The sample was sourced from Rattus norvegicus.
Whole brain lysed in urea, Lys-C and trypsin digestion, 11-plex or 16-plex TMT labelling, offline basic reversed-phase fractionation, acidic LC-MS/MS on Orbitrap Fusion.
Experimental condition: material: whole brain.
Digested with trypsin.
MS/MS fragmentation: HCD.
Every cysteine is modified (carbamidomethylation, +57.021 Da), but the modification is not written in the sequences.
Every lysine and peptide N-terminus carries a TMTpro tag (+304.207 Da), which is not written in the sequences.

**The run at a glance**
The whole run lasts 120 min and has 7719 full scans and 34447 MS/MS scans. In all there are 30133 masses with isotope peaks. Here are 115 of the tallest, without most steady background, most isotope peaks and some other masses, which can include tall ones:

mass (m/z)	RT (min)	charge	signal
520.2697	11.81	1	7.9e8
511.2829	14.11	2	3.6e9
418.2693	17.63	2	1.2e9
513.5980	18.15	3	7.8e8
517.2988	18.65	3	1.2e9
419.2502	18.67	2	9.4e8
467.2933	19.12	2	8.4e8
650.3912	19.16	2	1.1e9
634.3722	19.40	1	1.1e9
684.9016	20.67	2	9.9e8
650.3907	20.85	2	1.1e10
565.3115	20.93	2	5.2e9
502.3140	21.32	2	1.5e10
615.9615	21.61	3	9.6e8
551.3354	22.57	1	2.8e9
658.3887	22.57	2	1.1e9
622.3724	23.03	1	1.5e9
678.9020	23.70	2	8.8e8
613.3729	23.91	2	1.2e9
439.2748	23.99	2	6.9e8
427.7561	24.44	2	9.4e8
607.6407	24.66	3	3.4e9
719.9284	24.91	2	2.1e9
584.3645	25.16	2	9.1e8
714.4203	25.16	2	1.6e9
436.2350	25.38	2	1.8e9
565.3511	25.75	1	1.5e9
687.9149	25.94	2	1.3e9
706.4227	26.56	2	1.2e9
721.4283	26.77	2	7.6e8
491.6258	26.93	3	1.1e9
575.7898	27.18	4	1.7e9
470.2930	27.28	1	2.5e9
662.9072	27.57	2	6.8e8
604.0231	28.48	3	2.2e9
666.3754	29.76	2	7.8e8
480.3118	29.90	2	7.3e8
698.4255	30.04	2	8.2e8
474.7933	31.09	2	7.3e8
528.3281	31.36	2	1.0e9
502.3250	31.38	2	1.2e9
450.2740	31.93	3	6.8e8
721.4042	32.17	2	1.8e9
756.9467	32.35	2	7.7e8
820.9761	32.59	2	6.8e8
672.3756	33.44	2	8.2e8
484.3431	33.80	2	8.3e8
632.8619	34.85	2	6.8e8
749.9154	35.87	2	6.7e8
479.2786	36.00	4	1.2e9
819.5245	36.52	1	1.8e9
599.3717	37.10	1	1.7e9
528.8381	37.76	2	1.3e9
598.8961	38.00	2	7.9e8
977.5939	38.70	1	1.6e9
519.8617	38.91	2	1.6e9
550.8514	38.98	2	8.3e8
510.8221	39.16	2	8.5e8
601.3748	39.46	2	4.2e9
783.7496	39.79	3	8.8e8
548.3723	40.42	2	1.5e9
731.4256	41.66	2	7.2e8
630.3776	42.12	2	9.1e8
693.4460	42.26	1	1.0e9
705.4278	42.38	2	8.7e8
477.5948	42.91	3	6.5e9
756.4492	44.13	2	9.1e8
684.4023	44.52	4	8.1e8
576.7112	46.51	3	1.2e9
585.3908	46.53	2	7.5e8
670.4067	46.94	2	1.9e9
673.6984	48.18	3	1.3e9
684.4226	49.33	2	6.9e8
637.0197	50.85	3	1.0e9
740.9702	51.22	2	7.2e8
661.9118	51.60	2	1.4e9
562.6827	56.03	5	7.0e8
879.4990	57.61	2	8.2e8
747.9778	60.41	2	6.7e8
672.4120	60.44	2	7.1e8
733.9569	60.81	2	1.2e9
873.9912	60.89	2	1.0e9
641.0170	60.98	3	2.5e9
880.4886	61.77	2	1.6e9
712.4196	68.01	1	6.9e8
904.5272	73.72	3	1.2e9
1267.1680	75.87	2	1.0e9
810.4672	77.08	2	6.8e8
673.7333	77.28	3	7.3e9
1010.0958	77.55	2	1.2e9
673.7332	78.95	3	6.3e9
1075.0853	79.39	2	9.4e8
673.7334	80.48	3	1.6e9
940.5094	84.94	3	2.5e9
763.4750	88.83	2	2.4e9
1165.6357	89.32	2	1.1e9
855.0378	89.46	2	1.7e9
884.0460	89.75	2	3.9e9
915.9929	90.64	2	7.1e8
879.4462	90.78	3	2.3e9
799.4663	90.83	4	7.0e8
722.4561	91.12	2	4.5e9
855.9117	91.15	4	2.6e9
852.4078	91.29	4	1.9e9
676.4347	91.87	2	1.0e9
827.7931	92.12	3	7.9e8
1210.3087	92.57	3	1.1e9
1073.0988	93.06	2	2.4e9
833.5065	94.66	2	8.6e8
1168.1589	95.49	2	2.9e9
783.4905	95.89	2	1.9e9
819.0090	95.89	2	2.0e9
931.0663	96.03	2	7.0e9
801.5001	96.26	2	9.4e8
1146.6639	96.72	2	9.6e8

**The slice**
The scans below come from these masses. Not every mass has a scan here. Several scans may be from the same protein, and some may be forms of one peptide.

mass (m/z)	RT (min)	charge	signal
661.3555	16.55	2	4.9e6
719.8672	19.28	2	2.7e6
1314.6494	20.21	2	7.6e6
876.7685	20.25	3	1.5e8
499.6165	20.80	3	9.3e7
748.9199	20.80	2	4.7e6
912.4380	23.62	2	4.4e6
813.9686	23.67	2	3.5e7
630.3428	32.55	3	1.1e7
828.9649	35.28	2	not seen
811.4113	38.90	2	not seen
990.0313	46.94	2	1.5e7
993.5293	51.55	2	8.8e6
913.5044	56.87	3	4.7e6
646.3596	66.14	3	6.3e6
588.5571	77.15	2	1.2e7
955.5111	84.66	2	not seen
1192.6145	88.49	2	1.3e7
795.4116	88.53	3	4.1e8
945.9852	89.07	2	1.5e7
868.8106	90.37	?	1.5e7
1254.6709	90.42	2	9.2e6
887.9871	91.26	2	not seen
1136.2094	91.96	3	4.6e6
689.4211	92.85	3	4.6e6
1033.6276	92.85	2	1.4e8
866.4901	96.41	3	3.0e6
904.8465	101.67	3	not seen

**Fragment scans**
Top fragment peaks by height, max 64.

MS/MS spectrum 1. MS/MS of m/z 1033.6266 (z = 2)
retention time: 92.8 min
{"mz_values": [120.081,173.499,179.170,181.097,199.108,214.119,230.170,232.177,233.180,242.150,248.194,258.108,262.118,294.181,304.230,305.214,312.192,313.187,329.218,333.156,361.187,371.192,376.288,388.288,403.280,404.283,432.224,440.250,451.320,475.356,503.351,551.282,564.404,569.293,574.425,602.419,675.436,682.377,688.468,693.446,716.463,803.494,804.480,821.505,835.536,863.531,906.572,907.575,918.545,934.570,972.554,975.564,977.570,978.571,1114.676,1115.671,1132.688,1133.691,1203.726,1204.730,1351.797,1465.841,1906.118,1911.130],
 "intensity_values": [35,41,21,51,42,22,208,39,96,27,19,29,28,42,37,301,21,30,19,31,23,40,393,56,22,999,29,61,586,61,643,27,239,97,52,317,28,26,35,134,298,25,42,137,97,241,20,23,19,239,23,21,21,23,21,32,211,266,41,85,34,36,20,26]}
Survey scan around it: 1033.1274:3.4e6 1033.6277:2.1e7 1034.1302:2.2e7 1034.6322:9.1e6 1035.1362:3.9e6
Sequence: VVVNFAPTIQEIK
Match probability: 99%
Not ruled out: none close
Fragment matches:
  451.320 y1
  564.404 y2
  693.446 y3
  821.505 y4
  1203.726 y8
  404.283 b1
  503.351 b2
  602.419 b3
  716.463 b4
  863.531 b5
  934.570 b6
  675.436 y3-H2O
  803.494 y4-H2O
  804.480 y4-NH3
  1115.671 y7-NH3
  376.288 a1
  475.356 a2
  574.425 a3
  688.468 a4
  835.536 a5
  906.572 a6
  181.097 int PT-H2O
  199.108 int PT
  214.119 int VN
  242.150 int IQ
  258.108 int QE
  262.118 int NF
  294.181 int PTI-H2O
  312.192 int PTI
  313.187 int VVN
  333.156 int NFA
  361.187 int VNF
  371.192 int IQE
  432.224 int VNFA
  440.250 int PTIQ
  569.293 int PTIQE
  682.377 int PTIQEI
  120.081 imm(F)
  305.214 intact tag

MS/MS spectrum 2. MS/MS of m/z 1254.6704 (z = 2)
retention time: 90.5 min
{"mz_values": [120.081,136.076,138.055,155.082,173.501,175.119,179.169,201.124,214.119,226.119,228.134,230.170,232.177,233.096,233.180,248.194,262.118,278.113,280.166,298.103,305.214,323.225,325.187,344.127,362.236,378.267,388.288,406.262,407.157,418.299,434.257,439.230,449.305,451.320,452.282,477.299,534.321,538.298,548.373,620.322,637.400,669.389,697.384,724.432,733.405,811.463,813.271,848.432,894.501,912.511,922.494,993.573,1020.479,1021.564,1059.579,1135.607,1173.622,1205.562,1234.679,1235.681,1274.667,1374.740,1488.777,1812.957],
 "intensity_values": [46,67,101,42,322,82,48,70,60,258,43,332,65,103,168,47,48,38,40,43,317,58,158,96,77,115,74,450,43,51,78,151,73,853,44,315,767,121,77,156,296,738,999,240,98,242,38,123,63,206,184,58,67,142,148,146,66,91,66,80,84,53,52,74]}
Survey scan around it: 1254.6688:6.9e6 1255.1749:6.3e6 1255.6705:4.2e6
Sequence: TAGYPQVNVTNFTSSWK
Match probability: 99%
Not ruled out: none close
Fragment matches:
  451.320 y1
  637.400 y2
  724.432 y3
  811.463 y4
  912.511 y5
  1059.579 y6
  1173.622 y7
  1274.667 y8
  406.262 b1
  477.299 b2
  534.321 b3
  697.384 b4
  922.494 b6
  1021.564 b7
  1135.607 b8
  1234.679 b9
  894.501 y5-H2O
  378.267 a1
  449.305 a2
  669.389 a4
  993.573 a7
  201.124 int VT
  214.119 int VN
  226.119 int PQ
  228.134 int QV
  262.118 int NF
  325.187 int PQV
  439.230 int PQVN
  538.298 int PQVNV
  120.081 imm(F)
  136.076 imm(Y)
  305.214 intact tag
  1235.681 b9 M+1

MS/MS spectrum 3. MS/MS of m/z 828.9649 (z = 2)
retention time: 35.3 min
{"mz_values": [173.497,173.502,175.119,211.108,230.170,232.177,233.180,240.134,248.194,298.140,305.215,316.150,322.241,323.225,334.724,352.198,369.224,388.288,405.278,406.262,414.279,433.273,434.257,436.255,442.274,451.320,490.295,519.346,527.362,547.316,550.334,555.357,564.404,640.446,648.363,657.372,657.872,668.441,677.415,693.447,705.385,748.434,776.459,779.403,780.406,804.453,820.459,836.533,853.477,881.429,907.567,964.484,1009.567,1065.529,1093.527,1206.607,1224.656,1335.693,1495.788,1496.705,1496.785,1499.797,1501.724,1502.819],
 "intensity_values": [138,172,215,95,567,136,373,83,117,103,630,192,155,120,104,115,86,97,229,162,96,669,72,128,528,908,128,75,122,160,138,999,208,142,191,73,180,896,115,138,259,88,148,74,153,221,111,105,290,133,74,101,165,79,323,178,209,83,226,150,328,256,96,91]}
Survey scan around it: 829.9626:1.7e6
Sequence: QGGTGVCELK
Match probability: 99%
Not ruled out: none close
Fragment matches:
  451.320 y1
  564.404 y2
  693.447 y3
  853.477 y4
  1009.567 y6
  1224.656 y9
  433.273 b1
  490.295 b2
  547.316 b3
  648.363 b4
  705.385 b5
  804.453 b6
  964.484 b7
  1093.527 b8
  1206.607 b9
  405.278 a1
  776.459 a6
  1065.529 a8
  820.459 precursor-NH3^2+
  305.215 intact tag

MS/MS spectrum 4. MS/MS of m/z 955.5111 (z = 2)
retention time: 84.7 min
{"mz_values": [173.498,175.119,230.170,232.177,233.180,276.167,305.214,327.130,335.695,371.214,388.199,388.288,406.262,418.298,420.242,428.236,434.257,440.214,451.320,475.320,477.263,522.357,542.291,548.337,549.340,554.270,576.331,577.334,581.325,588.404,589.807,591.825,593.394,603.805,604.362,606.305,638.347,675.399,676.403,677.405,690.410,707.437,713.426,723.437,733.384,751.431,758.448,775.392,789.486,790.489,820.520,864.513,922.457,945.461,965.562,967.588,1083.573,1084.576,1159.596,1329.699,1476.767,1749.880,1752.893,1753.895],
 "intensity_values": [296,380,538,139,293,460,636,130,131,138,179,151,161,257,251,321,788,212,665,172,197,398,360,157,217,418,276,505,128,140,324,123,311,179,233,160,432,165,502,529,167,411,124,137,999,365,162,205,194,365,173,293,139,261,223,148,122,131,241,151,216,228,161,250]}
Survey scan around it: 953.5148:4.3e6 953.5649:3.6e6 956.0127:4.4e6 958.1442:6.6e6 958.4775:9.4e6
Sequence: EFGILTPDNLTETR
Match probability: 99%
Not ruled out: none close
Fragment matches:
  175.119 y1
  276.167 y2
  733.384 y6
  945.461 y8
  1159.596 y10
  1329.699 y12
  1476.767 y13
  434.257 b1
  581.325 b2
  638.347 b3
  751.431 b4
  864.513 b5
  965.562 b6
  406.262 a1
  723.437 a4
  327.130 int PDN
  440.214 int PDNL
  305.214 intact tag

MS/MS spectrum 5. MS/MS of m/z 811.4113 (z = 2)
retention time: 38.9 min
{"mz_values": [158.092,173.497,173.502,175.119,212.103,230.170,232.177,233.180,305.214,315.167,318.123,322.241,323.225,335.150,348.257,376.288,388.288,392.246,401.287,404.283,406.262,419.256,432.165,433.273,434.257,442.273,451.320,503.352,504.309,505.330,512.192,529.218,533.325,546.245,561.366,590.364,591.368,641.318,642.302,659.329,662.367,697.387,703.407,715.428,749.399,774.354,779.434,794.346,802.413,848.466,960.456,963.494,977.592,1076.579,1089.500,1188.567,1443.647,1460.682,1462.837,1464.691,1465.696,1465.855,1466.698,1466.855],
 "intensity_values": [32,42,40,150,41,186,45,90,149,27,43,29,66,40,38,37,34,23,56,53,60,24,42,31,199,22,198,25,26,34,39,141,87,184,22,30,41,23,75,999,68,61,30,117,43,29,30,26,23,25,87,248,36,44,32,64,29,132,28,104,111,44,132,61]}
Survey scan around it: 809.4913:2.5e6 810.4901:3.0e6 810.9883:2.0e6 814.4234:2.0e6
Sequence: EVESVDLPNCR
Match probability: 99%
Not ruled out: none close
Fragment matches:
  175.119 y1
  335.150 y2
  546.245 y4
  659.329 y5
  774.354 y6
  960.456 y8
  1089.500 y9
  1188.567 y10
  434.257 b1
  533.325 b2
  662.367 b3
  749.399 b4
  848.466 b5
  963.494 b6
  1076.579 b7
  158.092 y1-NH3
  318.123 y2-NH3
  432.165 y3-NH3
  529.218 y4-NH3
  642.302 y5-NH3
  406.262 a1
  505.330 a2
  802.413 precursor-H2O^2+
  212.103 int PN
  305.214 intact tag

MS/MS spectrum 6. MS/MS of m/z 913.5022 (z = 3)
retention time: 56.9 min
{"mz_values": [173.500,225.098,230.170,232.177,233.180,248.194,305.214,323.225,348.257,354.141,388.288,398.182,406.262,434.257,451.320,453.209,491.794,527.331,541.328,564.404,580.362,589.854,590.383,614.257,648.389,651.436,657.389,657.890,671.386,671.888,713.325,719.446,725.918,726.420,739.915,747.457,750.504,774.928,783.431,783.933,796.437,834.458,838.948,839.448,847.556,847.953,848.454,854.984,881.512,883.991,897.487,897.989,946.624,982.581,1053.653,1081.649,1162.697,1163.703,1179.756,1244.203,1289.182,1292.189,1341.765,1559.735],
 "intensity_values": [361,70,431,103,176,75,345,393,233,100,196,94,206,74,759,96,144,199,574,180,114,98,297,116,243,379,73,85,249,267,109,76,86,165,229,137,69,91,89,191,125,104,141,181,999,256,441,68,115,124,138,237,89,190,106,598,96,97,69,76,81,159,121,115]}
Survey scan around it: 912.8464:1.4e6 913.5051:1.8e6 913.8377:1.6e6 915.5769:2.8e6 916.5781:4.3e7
Sequence: TLEVKPSSEESFSEEK
Match probability: 99%
Not ruled out: none close
Fragment matches:
  451.320 y1
  580.362 y2
  796.437 y4
  1559.735 y11
  406.262 b1
  648.389 b3
  747.457 b4
  1179.756 b5
  590.383 b5^2+
  854.984 b10^2+
  305.214 intact tag

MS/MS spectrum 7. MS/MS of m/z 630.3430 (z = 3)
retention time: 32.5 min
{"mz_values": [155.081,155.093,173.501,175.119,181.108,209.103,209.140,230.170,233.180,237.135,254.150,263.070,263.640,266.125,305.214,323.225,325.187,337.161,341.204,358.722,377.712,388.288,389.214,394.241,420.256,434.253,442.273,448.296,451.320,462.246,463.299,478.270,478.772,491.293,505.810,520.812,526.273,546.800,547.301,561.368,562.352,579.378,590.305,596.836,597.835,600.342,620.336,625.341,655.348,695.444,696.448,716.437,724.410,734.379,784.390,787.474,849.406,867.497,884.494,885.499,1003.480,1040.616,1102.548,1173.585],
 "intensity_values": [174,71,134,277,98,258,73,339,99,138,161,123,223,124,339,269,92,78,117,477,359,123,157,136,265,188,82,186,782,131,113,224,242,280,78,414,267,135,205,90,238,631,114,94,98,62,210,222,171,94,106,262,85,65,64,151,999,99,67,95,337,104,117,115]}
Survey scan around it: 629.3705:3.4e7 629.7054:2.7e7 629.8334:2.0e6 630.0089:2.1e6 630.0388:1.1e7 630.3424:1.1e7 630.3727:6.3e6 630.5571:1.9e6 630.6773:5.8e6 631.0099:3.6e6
Sequence: WEGGDPGVAHQK
Match probability: 99%
Not ruled out: none close
Fragment matches:
  451.320 y1
  579.378 y2
  716.437 y3
  358.722 y3^2+
  787.474 y4
  394.241 y4^2+
  1040.616 y7
  520.812 y7^2+
  491.293 b1
  620.336 b2
  734.379 b4
  849.406 b5
  1003.480 b7
  1102.548 b8
  1173.585 b9
  561.368 y2-H2O
  562.352 y2-NH3
  597.835 y9-H2O^2+
  463.299 a1
  155.081 int PG
  181.108 int AH-CO
  209.103 int AH
  254.150 int PGV
  266.125 int HQ
  325.187 int PGVA
  337.161 int AHQ
  462.246 int PGVAH
  590.305 int PGVAHQ
  305.214 intact tag

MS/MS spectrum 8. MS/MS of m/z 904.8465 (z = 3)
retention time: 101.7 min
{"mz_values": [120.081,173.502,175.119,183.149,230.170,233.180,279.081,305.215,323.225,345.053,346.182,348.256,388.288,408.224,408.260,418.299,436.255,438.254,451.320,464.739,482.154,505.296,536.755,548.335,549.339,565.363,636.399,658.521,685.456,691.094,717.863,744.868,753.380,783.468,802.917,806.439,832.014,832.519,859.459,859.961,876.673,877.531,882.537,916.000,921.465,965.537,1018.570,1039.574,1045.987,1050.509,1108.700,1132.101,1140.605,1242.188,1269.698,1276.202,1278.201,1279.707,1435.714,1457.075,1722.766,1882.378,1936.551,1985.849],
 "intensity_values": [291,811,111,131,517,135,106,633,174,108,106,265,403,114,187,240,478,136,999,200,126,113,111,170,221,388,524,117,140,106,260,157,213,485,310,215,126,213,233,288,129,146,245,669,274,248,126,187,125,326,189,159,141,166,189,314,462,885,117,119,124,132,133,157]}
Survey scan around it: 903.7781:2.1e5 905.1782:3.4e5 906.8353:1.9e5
Sequence: MLQEDELRDAVLLVFANK
Match probability: 99%
Not ruled out: none close
Fragment matches:
  451.320 y1
  565.363 y2
  636.399 y3
  783.468 y4
  882.537 y5
  1108.700 y7
  832.014 y12^2+
  1018.570 y15^2+
  436.255 b1
  549.339 b2
  806.439 b4
  921.465 b5
  1050.509 b6
  717.863 b9^2+
  753.380 b10^2+
  802.917 b11^2+
  859.459 b12^2+
  916.000 b13^2+
  965.537 b14^2+
  548.335 y2-NH3
  744.868 b10-NH3^2+
  408.260 a1
  120.081 imm(F)
  305.215 intact tag
  832.519 y12^2+ M+1
  859.961 b12^2+ M+1

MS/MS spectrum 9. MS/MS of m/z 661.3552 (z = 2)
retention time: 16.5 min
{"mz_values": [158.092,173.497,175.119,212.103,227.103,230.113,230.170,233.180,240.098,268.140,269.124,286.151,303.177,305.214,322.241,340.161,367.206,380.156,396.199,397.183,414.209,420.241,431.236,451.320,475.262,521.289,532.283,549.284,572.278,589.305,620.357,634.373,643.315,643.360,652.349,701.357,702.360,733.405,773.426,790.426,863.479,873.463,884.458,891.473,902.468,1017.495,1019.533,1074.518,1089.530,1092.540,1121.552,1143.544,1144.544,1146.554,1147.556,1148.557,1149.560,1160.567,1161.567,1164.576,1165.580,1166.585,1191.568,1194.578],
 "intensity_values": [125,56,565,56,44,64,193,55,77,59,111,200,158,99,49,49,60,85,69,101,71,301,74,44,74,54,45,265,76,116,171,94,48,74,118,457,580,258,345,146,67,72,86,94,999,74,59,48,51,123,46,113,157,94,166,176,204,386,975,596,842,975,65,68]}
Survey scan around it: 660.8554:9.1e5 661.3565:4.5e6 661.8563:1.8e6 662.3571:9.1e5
Sequence: DELAGTQQR
Match probability: 99%
Not ruled out: none close
Fragment matches:
  175.119 y1
  303.177 y2
  431.236 y3
  532.283 y4
  589.305 y5
  773.426 y7
  902.468 y8
  420.241 b1
  549.284 b2
  733.405 b4
  790.426 b5
  891.473 b6
  1019.533 b7
  158.092 y1-NH3
  286.151 y2-NH3
  414.209 y3-NH3
  572.278 y5-NH3
  643.315 y6-NH3
  884.458 y8-H2O
  873.463 b6-H2O
  521.289 a2
  634.373 a3
  863.479 a6
  652.349 precursor-H2O^2+
  212.103 int AGT-H2O
  230.113 int AGT
  305.214 intact tag

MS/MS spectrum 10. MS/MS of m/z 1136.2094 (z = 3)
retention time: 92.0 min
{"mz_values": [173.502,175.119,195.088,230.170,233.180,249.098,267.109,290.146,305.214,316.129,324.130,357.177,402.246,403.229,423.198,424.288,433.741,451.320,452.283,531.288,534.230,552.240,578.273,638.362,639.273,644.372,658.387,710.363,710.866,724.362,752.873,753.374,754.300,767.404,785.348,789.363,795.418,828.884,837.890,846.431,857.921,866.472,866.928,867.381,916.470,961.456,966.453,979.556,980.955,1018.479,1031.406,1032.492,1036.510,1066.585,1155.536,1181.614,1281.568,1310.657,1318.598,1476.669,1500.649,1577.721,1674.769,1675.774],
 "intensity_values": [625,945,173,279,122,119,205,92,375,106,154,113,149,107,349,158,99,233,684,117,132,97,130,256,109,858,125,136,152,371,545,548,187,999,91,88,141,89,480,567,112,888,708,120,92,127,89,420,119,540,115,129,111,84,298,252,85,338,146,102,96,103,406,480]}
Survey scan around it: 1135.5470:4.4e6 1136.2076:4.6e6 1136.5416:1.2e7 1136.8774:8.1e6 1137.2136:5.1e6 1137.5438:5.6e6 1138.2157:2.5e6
Sequence: FWEVISDEHGIDPTGTYHGDSDLQLDR
Match probability: 99%
Not ruled out: none close
Fragment matches:
  175.119 y1
  290.146 y2
  403.229 y3
  531.288 y4
  644.372 y5
  846.431 y7
  961.456 y8
  1018.479 y9
  1155.536 y10
  578.273 y10^2+
  1318.598 y11
  1476.669 y13
  1577.721 y14
  789.363 y14^2+
  1674.769 y15
  837.890 y15^2+
  452.283 b1
  638.362 b2
  767.404 b3
  866.472 b4
  979.556 b5
  1066.585 b6
  1181.614 b7
  1310.657 b8
  724.362 b9^2+
  752.873 b10^2+
  866.928 b12^2+
  828.884 y15-H2O^2+
  857.921 b12-H2O^2+
  424.288 a1
  195.088 int HG
  249.098 int EH-H2O
  267.109 int EH
  316.129 int WE
  324.130 int EHG
  357.177 int DLQ
  423.198 int HGID
  305.214 intact tag
  753.374 b10^2+ M+1
  1675.774 y15 M+1

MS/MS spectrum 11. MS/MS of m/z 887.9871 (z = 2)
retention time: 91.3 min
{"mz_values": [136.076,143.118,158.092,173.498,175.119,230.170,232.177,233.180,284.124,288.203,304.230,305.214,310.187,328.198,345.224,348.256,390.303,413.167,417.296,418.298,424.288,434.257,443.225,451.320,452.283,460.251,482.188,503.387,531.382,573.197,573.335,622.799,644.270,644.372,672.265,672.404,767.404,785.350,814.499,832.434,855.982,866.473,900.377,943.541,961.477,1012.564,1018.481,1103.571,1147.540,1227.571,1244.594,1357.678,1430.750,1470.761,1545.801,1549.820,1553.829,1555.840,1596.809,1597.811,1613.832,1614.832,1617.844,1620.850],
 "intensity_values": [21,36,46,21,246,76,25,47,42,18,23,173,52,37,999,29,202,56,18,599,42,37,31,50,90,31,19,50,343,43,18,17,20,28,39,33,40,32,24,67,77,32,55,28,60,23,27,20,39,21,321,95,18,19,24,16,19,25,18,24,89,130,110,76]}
Sequence: LLPGEECVLDGLR
Match probability: 99%
Not ruled out: none close
Fragment matches:
  175.119 y1
  288.203 y2
  345.224 y3
  460.251 y4
  573.335 y5
  672.404 y6
  832.434 y7
  961.477 y8
  1147.540 y10
  1244.594 y11
  622.799 y11^2+
  1357.678 y12
  418.298 b1
  531.382 b2
  814.499 b5
  943.541 b6
  1103.571 b7
  1430.750 b10
  158.092 y1-NH3
  328.198 y3-NH3
  443.225 y4-NH3
  1227.571 y11-NH3
  390.303 a1
  503.387 a2
  284.124 int PGE
  413.167 int PGEE
  573.197 int PGEEC
  672.265 int PGEECV
  305.214 intact tag

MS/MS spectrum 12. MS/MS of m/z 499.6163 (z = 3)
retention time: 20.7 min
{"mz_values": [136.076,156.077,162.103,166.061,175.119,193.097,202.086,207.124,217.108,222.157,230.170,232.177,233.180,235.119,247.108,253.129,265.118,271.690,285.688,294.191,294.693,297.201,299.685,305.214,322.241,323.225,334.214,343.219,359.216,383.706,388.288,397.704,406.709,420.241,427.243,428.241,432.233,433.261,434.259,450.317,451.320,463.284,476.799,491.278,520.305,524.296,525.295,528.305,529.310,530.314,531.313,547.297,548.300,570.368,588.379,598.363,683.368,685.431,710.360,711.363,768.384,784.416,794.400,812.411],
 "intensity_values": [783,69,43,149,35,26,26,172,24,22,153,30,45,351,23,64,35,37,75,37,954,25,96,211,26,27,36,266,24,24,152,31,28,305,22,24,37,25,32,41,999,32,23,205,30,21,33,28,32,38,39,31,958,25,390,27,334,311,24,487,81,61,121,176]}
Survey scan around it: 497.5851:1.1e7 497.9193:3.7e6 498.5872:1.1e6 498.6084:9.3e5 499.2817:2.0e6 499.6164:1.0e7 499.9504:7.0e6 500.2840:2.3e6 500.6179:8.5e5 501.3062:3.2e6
Sequence: DAGYTPHK
Match probability: 99%
Not ruled out: none close
Fragment matches:
  451.320 y1
  588.379 y2
  294.693 y2^2+
  685.431 y3
  343.219 y3^2+
  420.241 b1
  491.278 b2
  548.300 b3
  711.363 b4
  812.411 b5
  570.368 y2-H2O
  794.400 b5-H2O
  463.284 a2
  520.305 a3
  683.368 a4
  784.416 a5
  207.124 int PH-CO
  235.119 int PH
  247.108 int YT-H2O
  265.118 int YT
  136.076 imm(Y)
  305.214 intact tag

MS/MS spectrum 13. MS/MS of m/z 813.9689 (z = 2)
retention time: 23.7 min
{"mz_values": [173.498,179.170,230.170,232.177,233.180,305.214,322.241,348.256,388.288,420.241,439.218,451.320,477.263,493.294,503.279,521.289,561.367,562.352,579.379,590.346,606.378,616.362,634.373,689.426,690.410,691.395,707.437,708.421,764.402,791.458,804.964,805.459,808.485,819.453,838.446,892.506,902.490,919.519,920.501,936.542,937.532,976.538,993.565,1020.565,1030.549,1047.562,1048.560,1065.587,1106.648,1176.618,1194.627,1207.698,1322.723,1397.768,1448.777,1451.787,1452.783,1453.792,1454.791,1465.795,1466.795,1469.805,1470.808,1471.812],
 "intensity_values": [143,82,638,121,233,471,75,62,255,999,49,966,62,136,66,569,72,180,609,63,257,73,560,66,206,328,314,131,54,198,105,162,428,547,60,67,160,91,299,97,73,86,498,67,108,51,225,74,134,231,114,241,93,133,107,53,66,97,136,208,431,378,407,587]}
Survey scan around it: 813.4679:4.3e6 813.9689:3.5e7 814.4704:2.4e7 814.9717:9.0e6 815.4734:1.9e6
Sequence: DTLGQTQQK
Match probability: 99%
Not ruled out: none close
Fragment matches:
  451.320 y1
  579.379 y2
  707.437 y3
  808.485 y4
  936.542 y5
  993.565 y6
  1106.648 y7
  1207.698 y8
  420.241 b1
  521.289 b2
  634.373 b3
  691.395 b4
  819.453 b5
  920.501 b6
  1048.560 b7
  1176.618 b8
  561.367 y2-H2O
  562.352 y2-NH3
  689.426 y3-H2O
  690.410 y3-NH3
  791.458 y4-NH3
  919.519 y5-NH3
  976.538 y6-NH3
  503.279 b2-H2O
  616.362 b3-H2O
  902.490 b6-H2O
  1030.549 b7-H2O
  493.294 a2
  606.378 a3
  892.506 a6
  1020.565 a7
  804.964 precursor-H2O^2+
  805.459 precursor-NH3^2+
  305.214 intact tag

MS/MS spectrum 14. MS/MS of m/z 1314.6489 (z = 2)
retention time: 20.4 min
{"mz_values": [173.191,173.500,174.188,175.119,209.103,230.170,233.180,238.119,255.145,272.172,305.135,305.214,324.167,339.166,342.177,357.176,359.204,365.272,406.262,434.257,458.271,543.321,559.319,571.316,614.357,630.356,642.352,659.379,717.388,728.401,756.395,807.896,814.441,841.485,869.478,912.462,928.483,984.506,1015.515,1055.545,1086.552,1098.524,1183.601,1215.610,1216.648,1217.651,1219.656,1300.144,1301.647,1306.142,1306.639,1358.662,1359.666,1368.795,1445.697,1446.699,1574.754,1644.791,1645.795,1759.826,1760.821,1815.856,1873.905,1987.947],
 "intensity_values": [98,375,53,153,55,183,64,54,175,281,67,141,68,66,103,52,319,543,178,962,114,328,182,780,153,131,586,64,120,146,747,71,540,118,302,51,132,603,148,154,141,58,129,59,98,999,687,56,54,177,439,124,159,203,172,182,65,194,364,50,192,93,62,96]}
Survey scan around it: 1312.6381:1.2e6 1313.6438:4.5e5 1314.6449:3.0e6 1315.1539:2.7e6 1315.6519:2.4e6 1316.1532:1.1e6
Sequence: EHANIDAQSGSQASNPSATVSPR
Match probability: 99%
Not ruled out: none close
Fragment matches:
  175.119 y1
  272.172 y2
  359.204 y3
  458.271 y4
  559.319 y5
  630.356 y6
  717.388 y7
  814.441 y8
  928.483 y9
  1015.515 y10
  1086.552 y11
  1301.647 y13
  1358.662 y14
  1445.697 y15
  1644.791 y17
  1759.826 y18
  434.257 b1
  571.316 b2
  642.352 b3
  756.395 b4
  869.478 b5
  984.506 b6
  1055.545 b7
  1183.601 b8
  255.145 y2-NH3
  342.177 y3-NH3
  406.262 a1
  543.321 a2
  614.357 a3
  728.401 a4
  841.485 a5
  1306.142 precursor-NH3^2+
  209.103 int HA
  357.176 int PSAT
  305.214 intact tag
  1306.639 precursor-NH3^2+ M+1
  1359.666 y14 M+1
  1446.699 y15 M+1
  1645.795 y17 M+1

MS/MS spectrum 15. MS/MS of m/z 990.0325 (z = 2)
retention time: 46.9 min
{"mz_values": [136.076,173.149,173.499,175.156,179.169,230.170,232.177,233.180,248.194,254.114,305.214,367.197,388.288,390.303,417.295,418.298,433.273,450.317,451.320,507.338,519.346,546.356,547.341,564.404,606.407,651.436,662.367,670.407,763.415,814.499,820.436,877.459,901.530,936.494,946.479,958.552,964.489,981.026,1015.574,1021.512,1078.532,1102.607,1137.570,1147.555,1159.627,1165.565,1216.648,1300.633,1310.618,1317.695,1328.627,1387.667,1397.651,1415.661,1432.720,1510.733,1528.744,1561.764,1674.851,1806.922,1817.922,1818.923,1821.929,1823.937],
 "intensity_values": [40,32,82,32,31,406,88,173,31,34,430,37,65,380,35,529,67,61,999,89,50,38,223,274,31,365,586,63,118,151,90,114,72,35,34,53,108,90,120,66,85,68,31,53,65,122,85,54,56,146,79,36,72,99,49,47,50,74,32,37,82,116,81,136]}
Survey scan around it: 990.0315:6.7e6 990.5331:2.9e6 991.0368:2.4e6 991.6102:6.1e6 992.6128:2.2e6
Sequence: IEDTGGSGGSYSIK
Match probability: 99%
Not ruled out: none close
Fragment matches:
  451.320 y1
  564.404 y2
  651.436 y3
  814.499 y4
  901.530 y5
  958.552 y6
  1015.574 y7
  1102.607 y8
  1159.627 y9
  1216.648 y10
  1317.695 y11
  1432.720 y12
  1561.764 y13
  418.298 b1
  547.341 b2
  662.367 b3
  763.415 b4
  820.436 b5
  877.459 b6
  964.489 b7
  1021.512 b8
  1078.532 b9
  1165.565 b10
  1328.627 b11
  1415.661 b12
  1528.744 b13
  946.479 b7-H2O
  1147.555 b10-H2O
  1310.618 b11-H2O
  1397.651 b12-H2O
  1510.733 b13-H2O
  390.303 a1
  519.346 a2
  936.494 a7
  1137.570 a10
  1300.633 a11
  1387.667 a12
  981.026 precursor-H2O^2+
  136.076 imm(Y)
  305.214 intact tag

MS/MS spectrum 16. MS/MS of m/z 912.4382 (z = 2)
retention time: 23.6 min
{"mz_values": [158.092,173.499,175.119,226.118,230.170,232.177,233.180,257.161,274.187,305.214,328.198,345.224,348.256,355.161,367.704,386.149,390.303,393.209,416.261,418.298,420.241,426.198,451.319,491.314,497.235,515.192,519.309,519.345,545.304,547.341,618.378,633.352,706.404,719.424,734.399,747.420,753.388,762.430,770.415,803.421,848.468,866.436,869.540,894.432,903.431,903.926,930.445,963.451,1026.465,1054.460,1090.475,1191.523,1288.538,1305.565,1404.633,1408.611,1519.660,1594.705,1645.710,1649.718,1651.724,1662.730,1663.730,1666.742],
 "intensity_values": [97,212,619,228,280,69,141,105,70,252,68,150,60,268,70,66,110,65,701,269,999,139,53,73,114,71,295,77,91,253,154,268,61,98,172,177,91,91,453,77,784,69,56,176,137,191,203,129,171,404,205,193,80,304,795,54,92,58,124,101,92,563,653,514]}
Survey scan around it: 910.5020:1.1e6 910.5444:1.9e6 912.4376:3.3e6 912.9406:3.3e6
Sequence: DVNTCCPQEAAVR
Match probability: 99%
Not ruled out: none close
Fragment matches:
  175.119 y1
  274.187 y2
  345.224 y3
  416.261 y4
  545.304 y5
  770.415 y7
  930.445 y8
  1090.475 y9
  1191.523 y10
  1305.565 y11
  1404.633 y12
  420.241 b1
  519.309 b2
  633.352 b3
  734.399 b4
  894.432 b5
  1054.460 b6
  1408.611 b9
  158.092 y1-NH3
  257.161 y2-NH3
  328.198 y3-NH3
  753.388 y7-NH3
  1288.538 y11-NH3
  491.314 a2
  706.404 a4
  866.436 a5
  1026.465 a6
  903.431 precursor-H2O^2+
  903.926 precursor-NH3^2+
  226.118 int PQ
  355.161 int PQE
  386.149 int CPQ
  426.198 int PQEA
  497.235 int PQEAA
  515.192 int CPQE
  305.214 intact tag

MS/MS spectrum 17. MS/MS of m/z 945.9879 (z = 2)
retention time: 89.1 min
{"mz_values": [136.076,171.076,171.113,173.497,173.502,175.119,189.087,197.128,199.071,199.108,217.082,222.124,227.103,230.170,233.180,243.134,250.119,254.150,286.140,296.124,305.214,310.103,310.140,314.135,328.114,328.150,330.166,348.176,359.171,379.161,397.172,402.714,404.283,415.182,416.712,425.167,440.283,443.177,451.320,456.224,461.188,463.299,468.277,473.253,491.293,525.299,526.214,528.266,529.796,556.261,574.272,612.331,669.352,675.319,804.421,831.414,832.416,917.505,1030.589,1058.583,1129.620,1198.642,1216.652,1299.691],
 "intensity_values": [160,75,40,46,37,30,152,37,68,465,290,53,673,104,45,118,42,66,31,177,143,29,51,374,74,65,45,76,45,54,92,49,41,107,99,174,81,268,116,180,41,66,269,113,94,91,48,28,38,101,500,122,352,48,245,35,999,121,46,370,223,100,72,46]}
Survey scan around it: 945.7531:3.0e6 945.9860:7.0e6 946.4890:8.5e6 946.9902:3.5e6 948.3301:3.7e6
Sequence: YGSGYLLASTPESEL
Match probability: 99%
Not ruled out: none close
Fragment matches:
  348.176 y3
  574.272 y5
  675.319 y6
  468.277 b1
  525.299 b2
  612.331 b3
  669.352 b4
  832.416 b5
  1058.583 b7
  1129.620 b8
  1216.652 b9
  243.134 y2-H2O
  330.166 y3-H2O
  556.261 y5-H2O
  1198.642 b9-H2O
  1299.691 b10-H2O
  440.283 a1
  804.421 a5
  1030.589 a7
  171.076 int ST-H2O
  171.113 int TP-CO
  189.087 int ST
  199.071 int ES-H2O
  199.108 int TP
  217.082 int ES
  227.103 int PE
  286.140 int STP
  296.124 int PES-H2O
  310.140 int TPE-H2O
  314.135 int PES
  328.150 int TPE
  415.182 int STPE
  443.177 int PESE
  136.076 imm(Y)
  305.214 intact tag

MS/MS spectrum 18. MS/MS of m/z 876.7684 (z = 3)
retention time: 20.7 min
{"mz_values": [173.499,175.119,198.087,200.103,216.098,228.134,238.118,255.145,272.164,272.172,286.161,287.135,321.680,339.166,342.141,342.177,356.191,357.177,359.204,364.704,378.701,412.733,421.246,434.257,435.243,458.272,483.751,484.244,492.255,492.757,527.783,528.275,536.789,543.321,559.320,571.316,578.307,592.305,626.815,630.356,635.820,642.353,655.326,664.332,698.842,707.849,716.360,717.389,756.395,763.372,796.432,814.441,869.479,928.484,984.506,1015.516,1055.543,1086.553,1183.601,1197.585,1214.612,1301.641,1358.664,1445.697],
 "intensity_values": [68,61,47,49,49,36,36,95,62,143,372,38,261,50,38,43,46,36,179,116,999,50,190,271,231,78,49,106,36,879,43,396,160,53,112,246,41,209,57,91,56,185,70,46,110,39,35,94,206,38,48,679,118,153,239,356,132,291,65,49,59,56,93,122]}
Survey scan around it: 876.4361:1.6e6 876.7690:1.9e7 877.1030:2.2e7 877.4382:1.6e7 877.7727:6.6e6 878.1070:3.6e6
Same neutral mass as scan 14, in a different charge state and at about the same time. The peaks in common include scan 14's y7, y8, y9, y10, y11, y13, y14 and y15.
Sequence: EHANIDAQSGSQASNPSATVSPR
Match probability: 99%
Not ruled out: none close
Fragment matches:
  175.119 y1
  272.172 y2
  359.204 y3
  458.272 y4
  559.320 y5
  630.356 y6
  717.389 y7
  814.441 y8
  928.484 y9
  1015.516 y10
  1086.553 y11
  1214.612 y12
  1301.641 y13
  1358.664 y14
  1445.697 y15
  434.257 b1
  571.316 b2
  286.161 b2^2+
  642.353 b3
  321.680 b3^2+
  756.395 b4
  378.701 b4^2+
  869.479 b5
  435.243 b5^2+
  984.506 b6
  492.757 b6^2+
  1055.543 b7
  528.275 b7^2+
  1183.601 b8
  592.305 b8^2+
  635.820 b9^2+
  664.332 b10^2+
  707.849 b11^2+
  255.145 y2-NH3
  342.177 y3-NH3
  796.432 y8-H2O
  1197.585 y12-NH3
  483.751 b6-H2O^2+
  484.244 b6-NH3^2+
  626.815 b9-H2O^2+
  655.326 b10-H2O^2+
  698.842 b11-H2O^2+
  543.321 a2
  198.087 int QS-H2O
  200.103 int AQ
  216.098 int QS
  228.134 int NI
  287.135 int AQS
  357.177 int PSAT

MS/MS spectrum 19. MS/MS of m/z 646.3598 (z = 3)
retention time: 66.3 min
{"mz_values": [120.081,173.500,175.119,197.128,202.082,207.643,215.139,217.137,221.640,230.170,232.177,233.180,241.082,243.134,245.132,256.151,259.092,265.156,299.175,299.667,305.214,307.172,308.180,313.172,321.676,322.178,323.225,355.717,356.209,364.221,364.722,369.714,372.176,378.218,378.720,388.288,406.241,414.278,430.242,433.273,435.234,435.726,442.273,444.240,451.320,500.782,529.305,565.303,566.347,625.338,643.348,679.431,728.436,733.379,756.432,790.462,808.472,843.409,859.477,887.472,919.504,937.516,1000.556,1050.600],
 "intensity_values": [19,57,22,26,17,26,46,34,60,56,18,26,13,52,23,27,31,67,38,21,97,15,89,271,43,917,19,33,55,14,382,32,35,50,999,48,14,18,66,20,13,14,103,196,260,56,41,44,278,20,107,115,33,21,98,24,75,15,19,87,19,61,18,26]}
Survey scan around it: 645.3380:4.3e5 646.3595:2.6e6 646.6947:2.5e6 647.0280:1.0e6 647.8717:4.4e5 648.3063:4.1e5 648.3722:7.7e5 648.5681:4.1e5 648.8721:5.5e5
Sequence: HSNLMLEELDK
Match probability: 99%
Not ruled out: none close
Fragment matches:
  451.320 y1
  566.347 y2
  679.431 y3
  808.472 y4
  937.516 y5
  1050.600 y6
  442.273 b1
  221.640 b1^2+
  529.305 b2
  265.156 b2^2+
  643.348 b3
  322.178 b3^2+
  756.432 b4
  378.720 b4^2+
  887.472 b5
  444.240 b5^2+
  1000.556 b6
  500.782 b6^2+
  565.303 b7^2+
  790.462 y4-H2O
  919.504 y5-H2O
  256.151 b2-H2O^2+
  625.338 b3-H2O
  313.172 b3-H2O^2+
  369.714 b4-H2O^2+
  435.234 b5-H2O^2+
  435.726 b5-NH3^2+
  414.278 a1
  728.436 a4
  859.477 a5
  202.082 int SN
  215.139 int LE-CO
  217.137 int LM-CO
  241.082 int EE-H2O
  243.134 int LE
  245.132 int LM
  259.092 int EE
  372.176 int LEE
  305.214 intact tag

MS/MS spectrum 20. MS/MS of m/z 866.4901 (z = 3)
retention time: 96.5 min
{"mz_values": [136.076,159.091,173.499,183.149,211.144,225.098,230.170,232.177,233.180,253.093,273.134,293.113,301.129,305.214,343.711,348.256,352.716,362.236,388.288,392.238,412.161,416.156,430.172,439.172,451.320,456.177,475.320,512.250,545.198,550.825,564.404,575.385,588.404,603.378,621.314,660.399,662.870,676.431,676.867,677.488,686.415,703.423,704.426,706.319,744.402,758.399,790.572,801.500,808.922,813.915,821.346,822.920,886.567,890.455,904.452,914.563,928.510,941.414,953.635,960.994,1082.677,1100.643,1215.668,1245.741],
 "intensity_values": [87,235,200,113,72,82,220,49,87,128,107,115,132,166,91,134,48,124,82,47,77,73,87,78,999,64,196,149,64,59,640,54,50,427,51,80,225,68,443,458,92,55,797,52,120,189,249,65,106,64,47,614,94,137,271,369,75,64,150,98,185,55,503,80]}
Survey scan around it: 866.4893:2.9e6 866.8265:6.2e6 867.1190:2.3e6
Sequence: GLQTPIWDHYEYLLLK
Match probability: 99%
Not ruled out: none close
Fragment matches:
  451.320 y1
  564.404 y2
  677.488 y3
  790.572 y4
  953.635 y5
  1082.677 y6
  1245.741 y7
  362.236 b1
  475.320 b2
  603.378 b3
  704.426 b4
  914.563 b6
  1100.643 b7
  1215.668 b8
  676.867 b9^2+
  758.399 b10^2+
  822.920 b11^2+
  904.452 b12^2+
  960.994 b13^2+
  686.415 b4-H2O
  813.915 b11-H2O^2+
  575.385 a3
  676.431 a4
  886.567 a6
  183.149 int PI-CO
  211.144 int PI
  225.098 int DH-CO
  253.093 int DH
  273.134 int HY-CO
  293.113 int YE
  301.129 int HY
  412.161 int HYE-H2O
  416.156 int DHY
  430.172 int HYE
  439.172 int WDH
  456.177 int YEY
  512.250 int PIWD
  545.198 int DHYE
  136.076 imm(Y)
  159.091 imm(W)
  305.214 intact tag

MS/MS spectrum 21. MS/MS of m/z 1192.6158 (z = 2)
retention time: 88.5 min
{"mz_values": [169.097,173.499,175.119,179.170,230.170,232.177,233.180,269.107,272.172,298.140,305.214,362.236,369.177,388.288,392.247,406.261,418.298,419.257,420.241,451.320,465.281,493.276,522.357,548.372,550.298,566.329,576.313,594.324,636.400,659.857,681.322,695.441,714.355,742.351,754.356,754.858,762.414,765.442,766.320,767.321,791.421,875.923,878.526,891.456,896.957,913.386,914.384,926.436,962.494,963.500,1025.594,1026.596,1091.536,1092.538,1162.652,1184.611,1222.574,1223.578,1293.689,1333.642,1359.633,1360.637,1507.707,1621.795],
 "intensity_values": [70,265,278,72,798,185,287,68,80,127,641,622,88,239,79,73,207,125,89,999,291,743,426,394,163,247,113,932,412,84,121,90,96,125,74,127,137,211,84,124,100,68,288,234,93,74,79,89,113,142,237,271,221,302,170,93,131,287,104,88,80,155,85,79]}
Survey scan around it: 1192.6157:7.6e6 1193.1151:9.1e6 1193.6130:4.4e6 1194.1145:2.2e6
Sequence: GMTPAEAEMHFLENAK
Match probability: 99%
Not ruled out: none close
Fragment matches:
  451.320 y1
  522.357 y2
  636.400 y3
  765.442 y4
  878.526 y5
  1025.594 y6
  1162.652 y7
  1293.689 y8
  362.236 b1
  493.276 b2
  594.324 b3
  762.414 b5
  891.456 b6
  962.494 b7
  1091.536 b8
  1222.574 b9
  1359.633 b10
  576.313 b3-H2O
  465.281 a2
  566.329 a3
  169.097 int PA
  269.107 int MH
  298.140 int PAE
  369.177 int PAEA
  305.214 intact tag
  1026.596 y6 M+1
  1092.538 b8 M+1

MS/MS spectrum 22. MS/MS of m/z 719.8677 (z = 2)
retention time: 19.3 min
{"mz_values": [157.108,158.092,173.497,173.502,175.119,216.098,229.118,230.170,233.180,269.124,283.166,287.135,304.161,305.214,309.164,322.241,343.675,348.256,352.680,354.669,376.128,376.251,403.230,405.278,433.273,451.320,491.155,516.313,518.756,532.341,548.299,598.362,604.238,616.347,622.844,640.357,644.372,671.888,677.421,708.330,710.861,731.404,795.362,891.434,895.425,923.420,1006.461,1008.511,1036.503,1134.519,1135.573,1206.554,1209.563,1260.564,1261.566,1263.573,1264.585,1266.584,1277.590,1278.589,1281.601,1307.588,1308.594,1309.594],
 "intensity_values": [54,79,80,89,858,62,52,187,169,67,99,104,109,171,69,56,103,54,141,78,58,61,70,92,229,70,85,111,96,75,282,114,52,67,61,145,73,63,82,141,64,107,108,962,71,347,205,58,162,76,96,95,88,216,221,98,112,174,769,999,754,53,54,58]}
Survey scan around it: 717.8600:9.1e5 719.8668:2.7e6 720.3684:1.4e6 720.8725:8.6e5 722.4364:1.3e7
Sequence: QDCSQLVER
Match probability: 99%
Not ruled out: none close
Fragment matches:
  175.119 y1
  304.161 y2
  403.230 y3
  516.313 y4
  644.372 y5
  731.404 y6
  891.434 y7
  1006.461 y8
  433.273 b1
  548.299 b2
  708.330 b3
  795.362 b4
  923.420 b5
  1036.503 b6
  1135.573 b7
  157.108 y1-H2O
  158.092 y1-NH3
  287.135 y2-NH3
  405.278 a1
  895.425 a5
  1008.511 a6
  710.861 precursor-H2O^2+
  376.128 int CSQ
  491.155 int DCSQ
  305.214 intact tag

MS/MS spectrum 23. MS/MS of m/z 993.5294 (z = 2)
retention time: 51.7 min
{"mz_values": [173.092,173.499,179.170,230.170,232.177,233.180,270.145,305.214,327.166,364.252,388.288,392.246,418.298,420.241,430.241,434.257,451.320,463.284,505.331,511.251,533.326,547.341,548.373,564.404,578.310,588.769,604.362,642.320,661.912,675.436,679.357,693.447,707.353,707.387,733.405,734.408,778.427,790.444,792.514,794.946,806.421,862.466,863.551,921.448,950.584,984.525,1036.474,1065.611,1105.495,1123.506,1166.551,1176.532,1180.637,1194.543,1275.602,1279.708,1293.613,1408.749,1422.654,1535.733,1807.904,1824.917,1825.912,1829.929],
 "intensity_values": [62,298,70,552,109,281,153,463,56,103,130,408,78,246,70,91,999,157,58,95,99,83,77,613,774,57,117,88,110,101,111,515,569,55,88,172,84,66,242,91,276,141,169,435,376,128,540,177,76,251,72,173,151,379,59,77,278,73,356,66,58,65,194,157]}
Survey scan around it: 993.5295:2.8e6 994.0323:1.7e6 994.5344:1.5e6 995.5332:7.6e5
Sequence: SADEVDDSAVELK
Match probability: 99%
Not ruled out: none close
Fragment matches:
  451.320 y1
  564.404 y2
  693.447 y3
  792.514 y4
  863.551 y5
  950.584 y6
  1065.611 y7
  1180.637 y8
  1279.708 y9
  1408.749 y10
  392.246 b1
  463.284 b2
  578.310 b3
  707.353 b4
  806.421 b5
  921.448 b6
  1036.474 b7
  1123.506 b8
  1194.543 b9
  1293.613 b10
  1422.654 b11
  1535.733 b12
  675.436 y3-H2O
  1105.495 b8-H2O
  1176.532 b9-H2O
  1275.602 b10-H2O
  364.252 a1
  679.357 a4
  778.427 a5
  1166.551 a9
  984.525 precursor-H2O^2+
  305.214 intact tag

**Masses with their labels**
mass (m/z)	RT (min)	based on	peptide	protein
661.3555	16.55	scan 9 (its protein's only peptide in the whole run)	DELAGTQQR	Klc4 (rests on one peptide)
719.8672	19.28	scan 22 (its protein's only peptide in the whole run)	QDCSQLVER	Hectd1 (rests on one peptide)
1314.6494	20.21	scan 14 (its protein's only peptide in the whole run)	EHANIDAQSGSQASNPSATVSPR	Sirt2 (rests on one peptide)
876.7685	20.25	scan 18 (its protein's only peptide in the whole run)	EHANIDAQSGSQASNPSATVSPR	Sirt2 (rests on one peptide)
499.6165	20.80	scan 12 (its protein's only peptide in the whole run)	DAGYTPHK	P33monox (rests on one peptide)
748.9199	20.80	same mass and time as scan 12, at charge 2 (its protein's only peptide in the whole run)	DAGYTPHK	P33monox (rests on one peptide)
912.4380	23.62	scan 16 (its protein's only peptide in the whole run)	DVNTCCPQEAAVR	Mycbp2 (rests on one peptide)
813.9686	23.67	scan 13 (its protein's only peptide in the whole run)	DTLGQTQQK	Calcoco1 (rests on one peptide)
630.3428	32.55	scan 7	WEGGDPGVAHQK	Hspa12b
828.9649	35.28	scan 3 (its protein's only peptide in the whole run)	QGGTGVCELK	Macf1 (rests on one peptide)
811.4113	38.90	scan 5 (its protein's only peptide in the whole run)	EVESVDLPNCR	Pon2 (rests on one peptide)
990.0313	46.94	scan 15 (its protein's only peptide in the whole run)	IEDTGGSGGSYSIK	Becn1 (rests on one peptide)
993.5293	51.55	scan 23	SADEVDDSAVELK	Col6a3
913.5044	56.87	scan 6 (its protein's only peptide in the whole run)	TLEVKPSSEESFSEEK	Fam135a (rests on one peptide)
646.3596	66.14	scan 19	HSNLMLEELDK	Epb41l3
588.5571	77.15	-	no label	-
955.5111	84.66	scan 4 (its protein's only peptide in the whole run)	EFGILTPDNLTETR	Igtp (rests on one peptide)
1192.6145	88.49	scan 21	GMTPAEAEMHFLENAK	Epb41l3
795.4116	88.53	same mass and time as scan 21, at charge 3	GMTPAEAEMHFLENAK	Epb41l3
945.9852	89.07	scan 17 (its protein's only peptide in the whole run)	YGSGYLLASTPESEL	Slc6a17 (rests on one peptide)
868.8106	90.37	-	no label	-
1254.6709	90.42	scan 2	TAGYPQVNVTNFTSSWK	Spectrin beta chain (A6HCB4)
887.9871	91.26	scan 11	LLPGEECVLDGLR	Sbf1
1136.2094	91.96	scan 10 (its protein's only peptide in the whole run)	FWEVISDEHGIDPTGTYHGDSDLQLDR	Tubb5 (rests on one peptide)
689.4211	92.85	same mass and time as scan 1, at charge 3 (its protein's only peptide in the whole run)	VVVNFAPTIQEIK	Negr1 (rests on one peptide)
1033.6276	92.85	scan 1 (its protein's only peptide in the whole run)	VVVNFAPTIQEIK	Negr1 (rests on one peptide)
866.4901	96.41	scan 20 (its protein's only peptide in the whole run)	GLQTPIWDHYEYLLLK	Fucose mutarotase (A6HXF9) (rests on one peptide)
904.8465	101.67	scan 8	MLQEDELRDAVLLVFANK	Arf5

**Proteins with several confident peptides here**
- Scans 19 and 21: 2 peptides of Erythrocyte membrane protein band 4.1-like 3 (Epb41l3, A0A8I6AUN0). These scans cover residues 279-294 and 551-561 of its 927 residues.